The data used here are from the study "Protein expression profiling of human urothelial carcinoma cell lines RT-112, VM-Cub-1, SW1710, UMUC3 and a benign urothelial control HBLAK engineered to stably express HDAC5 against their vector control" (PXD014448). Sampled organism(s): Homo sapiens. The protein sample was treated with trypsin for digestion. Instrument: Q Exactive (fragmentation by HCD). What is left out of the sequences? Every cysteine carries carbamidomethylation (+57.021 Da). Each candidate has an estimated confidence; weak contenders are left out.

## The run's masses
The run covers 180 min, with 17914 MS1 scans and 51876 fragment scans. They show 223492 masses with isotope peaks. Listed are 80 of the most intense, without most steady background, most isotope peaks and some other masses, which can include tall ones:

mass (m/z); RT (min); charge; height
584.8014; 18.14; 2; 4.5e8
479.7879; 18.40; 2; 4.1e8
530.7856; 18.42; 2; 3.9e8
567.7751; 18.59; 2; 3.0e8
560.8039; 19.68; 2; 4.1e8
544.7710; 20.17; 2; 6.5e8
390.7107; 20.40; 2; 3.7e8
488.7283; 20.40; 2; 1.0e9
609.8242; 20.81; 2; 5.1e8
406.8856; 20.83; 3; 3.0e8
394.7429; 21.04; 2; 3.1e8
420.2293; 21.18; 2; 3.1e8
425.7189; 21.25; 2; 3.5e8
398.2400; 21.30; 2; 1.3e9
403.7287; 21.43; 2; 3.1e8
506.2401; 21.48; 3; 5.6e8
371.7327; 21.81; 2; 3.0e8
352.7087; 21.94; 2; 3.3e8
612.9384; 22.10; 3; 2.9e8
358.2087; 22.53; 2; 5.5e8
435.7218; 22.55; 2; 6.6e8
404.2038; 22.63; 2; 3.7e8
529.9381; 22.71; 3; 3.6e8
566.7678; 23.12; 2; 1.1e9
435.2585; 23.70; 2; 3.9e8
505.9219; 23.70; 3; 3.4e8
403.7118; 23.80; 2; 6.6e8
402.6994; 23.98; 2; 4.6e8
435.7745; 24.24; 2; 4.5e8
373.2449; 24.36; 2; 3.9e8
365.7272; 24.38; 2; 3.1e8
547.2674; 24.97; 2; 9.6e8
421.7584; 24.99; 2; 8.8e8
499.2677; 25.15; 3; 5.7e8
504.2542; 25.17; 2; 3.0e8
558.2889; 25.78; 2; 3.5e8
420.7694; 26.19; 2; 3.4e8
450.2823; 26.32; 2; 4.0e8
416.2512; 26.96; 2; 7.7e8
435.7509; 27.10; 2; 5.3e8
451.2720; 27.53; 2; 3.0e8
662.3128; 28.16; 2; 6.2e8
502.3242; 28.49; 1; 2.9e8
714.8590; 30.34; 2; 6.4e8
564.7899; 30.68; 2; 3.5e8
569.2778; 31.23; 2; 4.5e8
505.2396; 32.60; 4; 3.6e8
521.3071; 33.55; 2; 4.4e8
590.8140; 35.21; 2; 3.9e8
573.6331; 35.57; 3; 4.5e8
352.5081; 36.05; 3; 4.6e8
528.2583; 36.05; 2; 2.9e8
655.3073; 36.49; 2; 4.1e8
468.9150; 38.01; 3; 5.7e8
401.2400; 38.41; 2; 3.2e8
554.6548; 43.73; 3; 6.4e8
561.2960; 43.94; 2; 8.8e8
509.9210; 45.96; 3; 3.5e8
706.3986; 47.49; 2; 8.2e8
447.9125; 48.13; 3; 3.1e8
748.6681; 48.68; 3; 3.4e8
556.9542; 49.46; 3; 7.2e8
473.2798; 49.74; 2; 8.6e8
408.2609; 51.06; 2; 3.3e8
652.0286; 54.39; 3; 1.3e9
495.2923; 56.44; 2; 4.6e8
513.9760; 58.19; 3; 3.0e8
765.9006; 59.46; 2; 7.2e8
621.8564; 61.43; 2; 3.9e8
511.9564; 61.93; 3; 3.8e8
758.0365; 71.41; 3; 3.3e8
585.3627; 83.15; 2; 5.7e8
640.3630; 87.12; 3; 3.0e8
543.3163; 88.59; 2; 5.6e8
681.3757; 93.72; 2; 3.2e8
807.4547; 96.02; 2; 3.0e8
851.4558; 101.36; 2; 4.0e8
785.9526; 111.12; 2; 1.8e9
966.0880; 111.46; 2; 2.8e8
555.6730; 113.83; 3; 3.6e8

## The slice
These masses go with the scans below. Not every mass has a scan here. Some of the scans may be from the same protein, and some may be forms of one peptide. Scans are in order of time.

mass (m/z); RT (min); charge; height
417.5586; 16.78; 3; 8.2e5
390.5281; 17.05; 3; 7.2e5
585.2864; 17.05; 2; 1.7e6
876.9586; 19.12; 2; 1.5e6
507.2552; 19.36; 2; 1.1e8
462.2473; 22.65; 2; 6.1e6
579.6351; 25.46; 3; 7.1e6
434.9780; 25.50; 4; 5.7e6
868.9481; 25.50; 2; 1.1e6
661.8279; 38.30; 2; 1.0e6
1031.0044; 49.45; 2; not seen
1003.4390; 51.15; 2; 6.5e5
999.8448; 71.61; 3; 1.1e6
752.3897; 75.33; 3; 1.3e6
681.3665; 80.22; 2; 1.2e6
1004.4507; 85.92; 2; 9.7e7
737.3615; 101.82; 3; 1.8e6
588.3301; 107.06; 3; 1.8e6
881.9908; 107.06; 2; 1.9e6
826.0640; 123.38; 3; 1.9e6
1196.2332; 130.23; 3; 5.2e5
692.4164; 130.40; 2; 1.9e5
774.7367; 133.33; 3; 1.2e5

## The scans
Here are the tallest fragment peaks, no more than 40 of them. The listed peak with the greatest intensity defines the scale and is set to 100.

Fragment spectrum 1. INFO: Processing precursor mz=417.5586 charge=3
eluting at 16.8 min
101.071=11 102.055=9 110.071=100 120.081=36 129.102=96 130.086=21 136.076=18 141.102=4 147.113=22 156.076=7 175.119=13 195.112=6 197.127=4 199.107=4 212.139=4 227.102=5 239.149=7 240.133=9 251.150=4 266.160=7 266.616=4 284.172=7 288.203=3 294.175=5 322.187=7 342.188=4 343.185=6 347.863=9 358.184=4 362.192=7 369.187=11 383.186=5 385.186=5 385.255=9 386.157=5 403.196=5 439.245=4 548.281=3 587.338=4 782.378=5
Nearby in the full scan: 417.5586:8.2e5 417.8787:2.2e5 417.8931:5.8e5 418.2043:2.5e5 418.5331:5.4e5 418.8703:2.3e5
What each peak is: a1 101.071 | imm E 102.055 | imm H 110.071 | b2-H2O(2+) 120.081 | y1-H2O 129.102 | y1-NH3 130.086 | imm Y 136.076 | y1 147.113 | internal PE-CO 199.107 | internal PE 227.102 | b2-H2O 239.149 | b2-NH3 240.133 | internal IH 251.150 | y2-H2O 266.160 | y2 284.172 | internal HAI 322.187 | b6-H2O(2+) 383.186 | b3-NH3 403.196 | internal PEHAI 548.281
First choice: QKYPEHAIHK (low)
From: DNA replication licensing factor MCM5 (MCM5, P33992), if the peptide is right

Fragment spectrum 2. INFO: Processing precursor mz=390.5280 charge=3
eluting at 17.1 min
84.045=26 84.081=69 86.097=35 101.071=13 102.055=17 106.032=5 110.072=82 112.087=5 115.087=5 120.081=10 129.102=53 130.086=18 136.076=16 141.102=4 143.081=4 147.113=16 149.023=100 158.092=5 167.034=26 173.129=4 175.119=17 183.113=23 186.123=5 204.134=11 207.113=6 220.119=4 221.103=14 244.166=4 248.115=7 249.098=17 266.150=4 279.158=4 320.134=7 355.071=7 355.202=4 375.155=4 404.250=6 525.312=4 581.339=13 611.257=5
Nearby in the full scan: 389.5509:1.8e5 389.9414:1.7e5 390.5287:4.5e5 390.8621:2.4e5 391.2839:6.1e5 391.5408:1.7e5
What each peak is: imm E-H2O 84.045 | imm K-NH3 84.081 | imm L/I 86.097 | a1 101.071 | imm E 102.055 | imm H 110.072 | y1-H2O 129.102 | y1-NH3 130.086 | imm Y 136.076 | y1 147.113 | y2-H2O 186.123 | y2 204.134 | b2-H2O 248.115 | b2-NH3 249.098 | b3-NH3 320.134 | b6-NH3(2+) 375.155 | y4 404.250 | b5-H2O 611.257
First choice: QHAYEHSLGK (high)
From: Perilipin-3 (PLIN3, O60664)

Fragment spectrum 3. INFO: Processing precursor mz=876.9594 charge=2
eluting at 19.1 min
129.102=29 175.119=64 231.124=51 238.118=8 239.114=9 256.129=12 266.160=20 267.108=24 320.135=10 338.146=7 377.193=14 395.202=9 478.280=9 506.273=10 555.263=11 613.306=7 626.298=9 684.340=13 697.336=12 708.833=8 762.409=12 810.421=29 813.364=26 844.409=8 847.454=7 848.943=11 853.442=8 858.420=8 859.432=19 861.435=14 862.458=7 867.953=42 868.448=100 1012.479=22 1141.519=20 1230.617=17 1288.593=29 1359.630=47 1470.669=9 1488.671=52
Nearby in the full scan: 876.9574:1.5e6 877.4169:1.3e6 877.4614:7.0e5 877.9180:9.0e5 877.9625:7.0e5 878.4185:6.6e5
What each peak is: y1 175.119 | b3-H2O 238.118 | b3 256.129 | internal SIHG 395.202 | a5 478.280 | b5 506.273 | y15-NH3(2+) 684.340 | y8 762.409 | precursor-H2O(2+) 867.953 | precursor-NH3(2+) 868.448 | y14-NH3 1230.617
First choice: APSIHGGSGGR[Methyl]GVSVSSAR (very low)
From: Keratin, type I cytoskeletal 19 (KRT19, P08727) (or a close relative), if the peptide is right

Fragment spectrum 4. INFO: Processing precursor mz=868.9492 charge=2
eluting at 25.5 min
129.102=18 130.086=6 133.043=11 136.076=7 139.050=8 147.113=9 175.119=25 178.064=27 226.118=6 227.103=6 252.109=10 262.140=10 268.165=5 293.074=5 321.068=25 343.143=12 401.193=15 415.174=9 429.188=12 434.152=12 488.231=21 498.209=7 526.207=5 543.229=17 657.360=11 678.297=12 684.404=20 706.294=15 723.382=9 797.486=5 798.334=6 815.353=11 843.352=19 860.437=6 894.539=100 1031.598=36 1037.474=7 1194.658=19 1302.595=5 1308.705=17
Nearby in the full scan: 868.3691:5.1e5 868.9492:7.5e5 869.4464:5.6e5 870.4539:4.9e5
What each peak is: imm Y 136.076 | y1 175.119 | internal HN 252.109 | internal PVA 268.165 | a4 401.193 | internal HNY 415.174 | b4 429.188 | b5-NH3 526.207 | b5 543.229 | a6 678.297 | y6 684.404 | b6 706.294 | y12(2+) 723.382 | y7 797.486 | a7 815.353 | b7 843.352 | precursor-NH3(2+) 860.437 | y8 894.539 | y9 1031.598 | y10 1194.658 | y11 1308.705
First choice: YGAHNYHPLPVALER (very high)
From: Ornithine aminotransferase, mitochondrial (OAT, P04181)

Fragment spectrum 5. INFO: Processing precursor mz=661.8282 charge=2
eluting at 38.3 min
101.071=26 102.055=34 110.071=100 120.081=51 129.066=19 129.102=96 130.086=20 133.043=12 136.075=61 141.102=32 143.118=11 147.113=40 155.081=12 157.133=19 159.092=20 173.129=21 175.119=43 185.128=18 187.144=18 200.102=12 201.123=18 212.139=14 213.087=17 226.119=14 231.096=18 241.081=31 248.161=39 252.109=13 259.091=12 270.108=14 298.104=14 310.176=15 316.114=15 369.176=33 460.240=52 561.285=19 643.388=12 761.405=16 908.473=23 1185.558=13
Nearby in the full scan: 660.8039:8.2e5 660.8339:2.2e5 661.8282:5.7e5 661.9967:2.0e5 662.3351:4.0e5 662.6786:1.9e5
What each peak is: a1 102.055 | imm F 120.081 | y1-H2O 129.102 | y1-NH3 130.086 | y1 147.113 | a2 231.096 | b2-H2O 241.081 | y2 248.161 | b2 259.091 | b3-H2O 298.104 | b3 316.114 | y4 460.240 | y5 561.285 | y7 761.405 | y8 908.473
First choice: EEGVFTVTPDTK (very high)
From: CUB domain-containing protein 1 (CDCP1, Q9H5V8)

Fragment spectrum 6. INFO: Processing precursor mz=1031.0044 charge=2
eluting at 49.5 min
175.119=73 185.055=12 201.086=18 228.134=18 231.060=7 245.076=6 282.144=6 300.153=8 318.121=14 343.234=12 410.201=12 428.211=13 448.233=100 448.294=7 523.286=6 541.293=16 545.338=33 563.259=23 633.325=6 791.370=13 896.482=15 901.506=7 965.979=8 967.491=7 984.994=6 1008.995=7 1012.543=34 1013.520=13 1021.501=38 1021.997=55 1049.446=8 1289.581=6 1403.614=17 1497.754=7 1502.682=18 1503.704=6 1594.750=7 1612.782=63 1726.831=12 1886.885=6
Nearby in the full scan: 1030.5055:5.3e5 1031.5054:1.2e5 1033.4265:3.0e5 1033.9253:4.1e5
What each peak is: y1 175.119 | b2 201.086 | internal VQ 228.134 | internal ED 245.076 | b3-H2O 282.144 | b3 300.153 | y2-NH3 318.121 | b4-H2O 410.201 | b4 428.211 | y3 448.233 | b5-H2O 523.286 | b5 541.293 | y4 563.259 | y6 791.370 | y16(2+) 965.979 | precursor-H2O(2+) 1021.501 | precursor-NH3(2+) 1021.997 | y8 1049.446 | y10-NH3 1289.581 | y11-NH3 1403.614 | b13 1497.754 | y12-NH3 1502.682 | b14-H2O 1594.750 | b14 1612.782
First choice: EAVQLVNTREEVEDLCR via the M+1 peak (high)
From: Delta-1-pyrroline-5-carboxylate synthase (ALDH18A1, P54886)

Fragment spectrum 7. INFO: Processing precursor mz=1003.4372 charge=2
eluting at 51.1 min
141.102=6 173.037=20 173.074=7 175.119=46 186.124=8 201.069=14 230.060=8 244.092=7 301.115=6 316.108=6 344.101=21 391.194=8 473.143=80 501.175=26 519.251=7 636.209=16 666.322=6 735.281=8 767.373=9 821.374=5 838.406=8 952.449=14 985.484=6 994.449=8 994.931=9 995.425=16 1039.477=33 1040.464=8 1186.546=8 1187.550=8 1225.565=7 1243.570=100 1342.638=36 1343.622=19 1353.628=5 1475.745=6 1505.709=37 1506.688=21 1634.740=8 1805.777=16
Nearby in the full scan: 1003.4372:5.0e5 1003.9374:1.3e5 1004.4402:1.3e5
What each peak is: none
First choice: unassigned

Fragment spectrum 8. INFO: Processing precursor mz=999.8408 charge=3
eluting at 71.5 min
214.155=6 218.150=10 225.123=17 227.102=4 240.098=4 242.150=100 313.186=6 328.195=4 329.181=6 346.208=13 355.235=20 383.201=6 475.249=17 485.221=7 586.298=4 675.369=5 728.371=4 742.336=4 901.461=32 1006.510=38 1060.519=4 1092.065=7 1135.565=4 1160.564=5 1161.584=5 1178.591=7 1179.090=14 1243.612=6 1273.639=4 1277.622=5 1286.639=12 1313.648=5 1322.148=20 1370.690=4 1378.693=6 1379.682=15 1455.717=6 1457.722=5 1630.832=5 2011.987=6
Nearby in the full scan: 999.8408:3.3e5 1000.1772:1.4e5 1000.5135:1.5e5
What each peak is: a2 214.155 | y2 218.150 | b2-NH3 225.123 | internal PE 227.102 | b2 242.150 | internal QIA 313.186 | y3-H2O 328.195 | y3-NH3 329.181 | y3 346.208 | b3 355.235 | internal PER 383.201 | y4 475.249 | y6 675.369 | y8 901.461 | y18(2+) 1006.510 | y11 1160.564 | y22(2+) 1178.591 | y22(2+)+i 1179.090 | y24-H2O(2+) 1277.622 | y24(2+) 1286.639 | y25-NH3(2+) 1313.648 | y25(2+) 1322.148 | y26(2+) 1378.693 | y18 2011.987
First choice: IQIASESSGIPERPCVLTGTPESIEQAK (high)
From: Far upstream element-binding protein 3 (FUBP3, Q96I24)

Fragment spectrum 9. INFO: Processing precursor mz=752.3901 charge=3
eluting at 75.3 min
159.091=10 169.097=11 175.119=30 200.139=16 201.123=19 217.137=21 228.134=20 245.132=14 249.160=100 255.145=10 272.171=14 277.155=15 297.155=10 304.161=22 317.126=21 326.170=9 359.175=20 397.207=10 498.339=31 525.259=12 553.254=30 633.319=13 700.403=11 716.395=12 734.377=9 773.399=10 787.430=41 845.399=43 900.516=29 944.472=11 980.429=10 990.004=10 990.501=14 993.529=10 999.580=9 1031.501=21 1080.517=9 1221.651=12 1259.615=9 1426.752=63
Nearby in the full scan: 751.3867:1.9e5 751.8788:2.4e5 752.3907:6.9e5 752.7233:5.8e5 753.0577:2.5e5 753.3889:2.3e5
What each peak is: y1 175.119 | internal LS 201.123 | a2 249.160 | y2-NH3 255.145 | y2 272.171 | b2 277.155 | internal CGV 317.126 | y4 498.339 | y6 700.403 | y14-H2O(2+) 773.399 | y7 787.430 | y8 900.516 | y18(2+) 990.004 | y18(2+)+i 990.501 | y9 999.580 | y13 1426.752
First choice: YICGVVHPSNEVLSSDILPR (high)
From: Integrator complex subunit 3 (INTS3, Q68E01)
Probable co-eluting peptide: MINLSVPDTIDER [z=2] - b2 245.132 | y2 304.161 | b3 359.175 | y5 633.319 | y7 845.399 | y8 944.472 | y9 1031.501

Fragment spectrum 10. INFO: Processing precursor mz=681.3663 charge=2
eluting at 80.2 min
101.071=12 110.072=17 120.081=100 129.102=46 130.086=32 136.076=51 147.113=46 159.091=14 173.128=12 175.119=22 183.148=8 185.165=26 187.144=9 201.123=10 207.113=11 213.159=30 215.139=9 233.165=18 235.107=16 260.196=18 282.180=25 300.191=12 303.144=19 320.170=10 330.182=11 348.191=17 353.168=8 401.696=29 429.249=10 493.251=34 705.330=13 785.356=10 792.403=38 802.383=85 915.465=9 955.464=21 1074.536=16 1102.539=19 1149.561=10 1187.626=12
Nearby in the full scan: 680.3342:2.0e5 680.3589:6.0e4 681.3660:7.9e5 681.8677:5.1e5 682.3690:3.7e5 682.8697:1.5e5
What each peak is: imm F 120.081 | internal LS-CO 173.128 | y1 175.119 | a2 185.165 | internal LS 201.123 | internal SF-CO 207.113 | b2 213.159 | internal SF 235.107 | b3-H2O 282.180 | b3 300.191 | internal LSF-H2O 330.182 | internal LSF 348.191 | y6(2+) 353.168 | y7(2+) 401.696 | b4-H2O 429.249 | y4 493.251 | y6 705.330 | y7-NH3 785.356 | y7 802.383 | y8 915.465 | y10 1149.561
First choice: VLSFIPPDGNFR (very high)
From: AP-3 complex subunit mu-1 (AP3M1, Q9Y2T2)

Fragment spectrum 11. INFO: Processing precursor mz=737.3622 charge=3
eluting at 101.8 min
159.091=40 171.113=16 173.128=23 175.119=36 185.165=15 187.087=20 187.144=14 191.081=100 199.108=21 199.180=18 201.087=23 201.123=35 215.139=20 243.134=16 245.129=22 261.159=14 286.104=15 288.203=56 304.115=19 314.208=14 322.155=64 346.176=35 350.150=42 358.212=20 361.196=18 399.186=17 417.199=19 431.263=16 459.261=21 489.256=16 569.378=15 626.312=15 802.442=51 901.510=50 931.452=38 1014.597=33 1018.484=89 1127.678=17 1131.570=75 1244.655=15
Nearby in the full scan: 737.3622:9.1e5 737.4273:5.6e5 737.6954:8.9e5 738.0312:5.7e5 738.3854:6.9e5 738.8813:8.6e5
What each peak is: imm W 159.091 | y1 175.119 | y3(2+) 245.129 | internal SDT-H2O 286.104 | internal SDT 304.115 | internal IIS 314.208 | a2 322.155 | b2 350.150 | y2 361.196 | internal ISDT 417.199 | y3 489.256 | y4 626.312 | y7 931.452 | y8 1018.484 | y9 1131.570 | y10 1244.655
First choice: YWAEISDTIISGTFHQWR (very high)
From: Sigma non-opioid intracellular receptor 1 (SIGMAR1, Q99720)

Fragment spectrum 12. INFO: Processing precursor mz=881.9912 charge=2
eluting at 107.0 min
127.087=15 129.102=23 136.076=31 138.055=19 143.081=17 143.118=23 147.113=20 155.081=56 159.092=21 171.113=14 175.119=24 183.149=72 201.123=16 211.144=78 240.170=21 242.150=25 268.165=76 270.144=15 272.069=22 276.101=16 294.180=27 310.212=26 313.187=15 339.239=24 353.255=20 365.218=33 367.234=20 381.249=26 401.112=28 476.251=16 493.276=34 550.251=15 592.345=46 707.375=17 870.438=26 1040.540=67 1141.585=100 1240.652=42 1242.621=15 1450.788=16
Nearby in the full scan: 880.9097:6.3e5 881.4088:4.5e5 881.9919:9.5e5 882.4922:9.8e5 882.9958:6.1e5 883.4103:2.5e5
What each peak is: internal GP-CO 127.087 | y1-H2O 129.102 | imm Y 136.076 | b2 143.081 | internal LG-CO 143.118 | y1 147.113 | internal GP 155.081 | internal LG 171.113 | internal PL-CO 183.149 | internal VT 201.123 | internal PL 211.144 | internal ALG 242.150 | internal LGP 268.165 | y2 294.180 | internal PLV 310.212 | b4 313.187 | y3 365.218 | internal GPLV 367.234 | internal LGPL 381.249 | y4-NH3 476.251 | y4 493.276 | y5 592.345 | y6 707.375 | y7 870.438 | y9 1040.540 | y10 1141.585 | y11 1240.652 | y13 1450.788
First choice: AALGPLVTGLYDVQAFK (very high)
From: Uridine 5'-monophosphate synthase (UMPS, P11172)

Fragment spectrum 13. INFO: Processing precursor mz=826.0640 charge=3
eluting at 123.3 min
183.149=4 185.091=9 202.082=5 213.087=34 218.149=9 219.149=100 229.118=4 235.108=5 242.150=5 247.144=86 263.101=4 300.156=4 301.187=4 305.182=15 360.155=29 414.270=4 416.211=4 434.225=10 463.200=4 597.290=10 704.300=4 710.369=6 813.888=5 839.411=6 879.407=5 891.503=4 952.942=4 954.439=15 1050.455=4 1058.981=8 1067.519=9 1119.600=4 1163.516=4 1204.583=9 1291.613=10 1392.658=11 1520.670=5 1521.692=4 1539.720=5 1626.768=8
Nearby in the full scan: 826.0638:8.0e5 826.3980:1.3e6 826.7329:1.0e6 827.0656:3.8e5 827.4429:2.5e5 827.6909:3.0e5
What each peak is: internal PD-CO 185.091 | internal PD 213.087 | y2 218.149 | a2 219.149 | internal ID 229.118 | internal SF 235.108 | b2 247.144 | internal DF 263.101 | y3 305.182 | internal PDF 360.155 | y4-H2O 416.211 | y4 434.225 | y5 597.290 | y6 710.369 | y14(2+) 813.888 | y7 839.411 | y15(2+) 879.407 | y16(2+) 952.942 | y8 954.439 | y18-NH3(2+) 1050.455 | y18(2+) 1058.981 | y9 1067.519 | y10 1204.583 | y11 1291.613 | y12 1392.658 | y13 1539.720 | y14 1626.768
First choice: FVIPDFMSFTSHIDELYESAK (very high)
From: Glutaminase kidney isoform, mitochondrial (GLS, O94925)

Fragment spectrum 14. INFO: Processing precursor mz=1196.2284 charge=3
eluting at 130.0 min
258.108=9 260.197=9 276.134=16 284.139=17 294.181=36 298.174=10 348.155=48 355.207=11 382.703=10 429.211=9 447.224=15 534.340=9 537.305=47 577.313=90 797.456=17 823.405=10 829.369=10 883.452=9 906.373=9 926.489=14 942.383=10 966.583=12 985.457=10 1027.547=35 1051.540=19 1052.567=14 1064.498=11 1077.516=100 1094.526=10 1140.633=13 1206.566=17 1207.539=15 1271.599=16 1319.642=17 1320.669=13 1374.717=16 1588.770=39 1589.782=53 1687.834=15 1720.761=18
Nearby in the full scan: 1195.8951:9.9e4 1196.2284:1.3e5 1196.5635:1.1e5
What each peak is: y2 260.197 | b3 348.155 | b4-H2O 429.211 | b4 447.224 | y4 537.305 | y6 797.456 | y8 1027.547 | y9 1140.633
First choice: EAFVVEEEGVGETMTEEQSQSFLTEFINYIK via the M+3 peak (moderate) or EAFVVEEEGVGETMTEEQ[Deamidated]SQSFLTEFINYIK via the M+2 peak (very low)
Deamidation and a 13C precursor both add about 1 Da.
From: DDRGK domain-containing protein 1 (DDRGK1, Q96HY6)

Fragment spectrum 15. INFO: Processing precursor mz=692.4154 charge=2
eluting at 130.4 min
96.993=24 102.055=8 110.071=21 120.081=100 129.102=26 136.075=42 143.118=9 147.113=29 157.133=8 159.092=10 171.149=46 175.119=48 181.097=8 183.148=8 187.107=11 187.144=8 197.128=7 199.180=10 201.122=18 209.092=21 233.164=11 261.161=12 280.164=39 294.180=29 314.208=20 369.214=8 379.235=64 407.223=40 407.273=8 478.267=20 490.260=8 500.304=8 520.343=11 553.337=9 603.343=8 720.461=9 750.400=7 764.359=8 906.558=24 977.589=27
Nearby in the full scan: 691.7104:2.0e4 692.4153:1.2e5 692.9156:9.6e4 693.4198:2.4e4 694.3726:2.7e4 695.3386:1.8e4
What each peak is: imm F 120.081 | y1-H2O 129.102 | y1 147.113 | a2 181.097 | internal SV 187.107 | internal PV 197.128 | internal SL 201.122 | b2 209.092 | internal IF-CO 233.164 | internal IF 261.161 | a3 280.164 | y2 294.180 | internal SLL 314.208 | a4 379.235 | b4 407.223 | y3 407.273 | b5 478.267 | y4 520.343 | y6 720.461 | y8 906.558 | y9 977.589
First choice: [Gln->pyro-Glu]-QPVVASVSLLIFK (very high)
From: Enoyl-[acyl-carrier-protein] reductase, mitochondrial (MECR, Q9BV79)

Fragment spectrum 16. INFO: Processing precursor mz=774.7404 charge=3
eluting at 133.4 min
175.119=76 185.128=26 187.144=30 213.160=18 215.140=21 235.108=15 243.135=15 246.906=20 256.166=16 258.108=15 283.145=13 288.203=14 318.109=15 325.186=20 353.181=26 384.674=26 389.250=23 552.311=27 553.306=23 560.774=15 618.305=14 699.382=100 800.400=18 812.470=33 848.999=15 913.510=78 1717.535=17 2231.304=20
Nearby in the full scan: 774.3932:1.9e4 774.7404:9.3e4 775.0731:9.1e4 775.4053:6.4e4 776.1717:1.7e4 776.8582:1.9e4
What each peak is: y1 175.119 | b2 185.128 | internal LT-CO 187.144 | internal LT 215.140 | internal FS 235.108 | b3 256.166 | y2 288.203 | b4-H2O 353.181 | y3 389.250 | y4 552.311 | y5 699.382 | y6 812.470 | y7 913.510
First choice: ALADTVFSTQDFLTLFYTLR (high)
From: Sigma non-opioid intracellular receptor 1 (SIGMAR1, Q99720)

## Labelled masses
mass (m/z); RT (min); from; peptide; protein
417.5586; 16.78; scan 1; QKYPEHAIHK (uncertain); MCM5, if the peptide is right
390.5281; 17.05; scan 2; QHAYEHSLGK; PLIN3
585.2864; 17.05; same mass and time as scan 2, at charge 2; QHAYEHSLGK; PLIN3
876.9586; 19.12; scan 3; APSIHGGSGGR[Methyl]GVSVSSAR (only a guess); KRT19 (or a close relative), if the peptide is right
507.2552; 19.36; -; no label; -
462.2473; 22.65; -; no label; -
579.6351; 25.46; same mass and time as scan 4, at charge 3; YGAHNYHPLPVALER; OAT
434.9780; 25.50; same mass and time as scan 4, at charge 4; YGAHNYHPLPVALER; OAT
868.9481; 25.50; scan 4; YGAHNYHPLPVALER; OAT
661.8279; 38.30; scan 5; EEGVFTVTPDTK; CDCP1
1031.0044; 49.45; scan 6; EAVQLVNTREEVEDLCR via the M+1 peak; ALDH18A1
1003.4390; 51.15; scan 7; no label; -
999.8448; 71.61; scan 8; IQIASESSGIPERPCVLTGTPESIEQAK; FUBP3
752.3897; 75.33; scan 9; YICGVVHPSNEVLSSDILPR; INTS3
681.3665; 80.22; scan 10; VLSFIPPDGNFR; AP3M1
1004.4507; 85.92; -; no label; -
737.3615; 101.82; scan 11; YWAEISDTIISGTFHQWR; SIGMAR1
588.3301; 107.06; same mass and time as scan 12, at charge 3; AALGPLVTGLYDVQAFK; UMPS
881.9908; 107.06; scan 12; AALGPLVTGLYDVQAFK; UMPS
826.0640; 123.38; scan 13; FVIPDFMSFTSHIDELYESAK; GLS
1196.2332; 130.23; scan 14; EAFVVEEEGVGETMTEEQSQSFLTEFINYIK via the M+3 peak (uncertain); DDRGK1
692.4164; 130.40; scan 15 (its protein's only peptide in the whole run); [Gln->pyro-Glu]-QPVVASVSLLIFK; MECR (rests on one peptide)
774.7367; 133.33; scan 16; ALADTVFSTQDFLTLFYTLR; SIGMAR1

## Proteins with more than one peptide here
- Scans 11 and 16: 2 peptides of Sigma non-opioid intracellular receptor 1 (SIGMAR1, Q99720). These scans cover residues 120-137 and 185-204 of its 223 residues.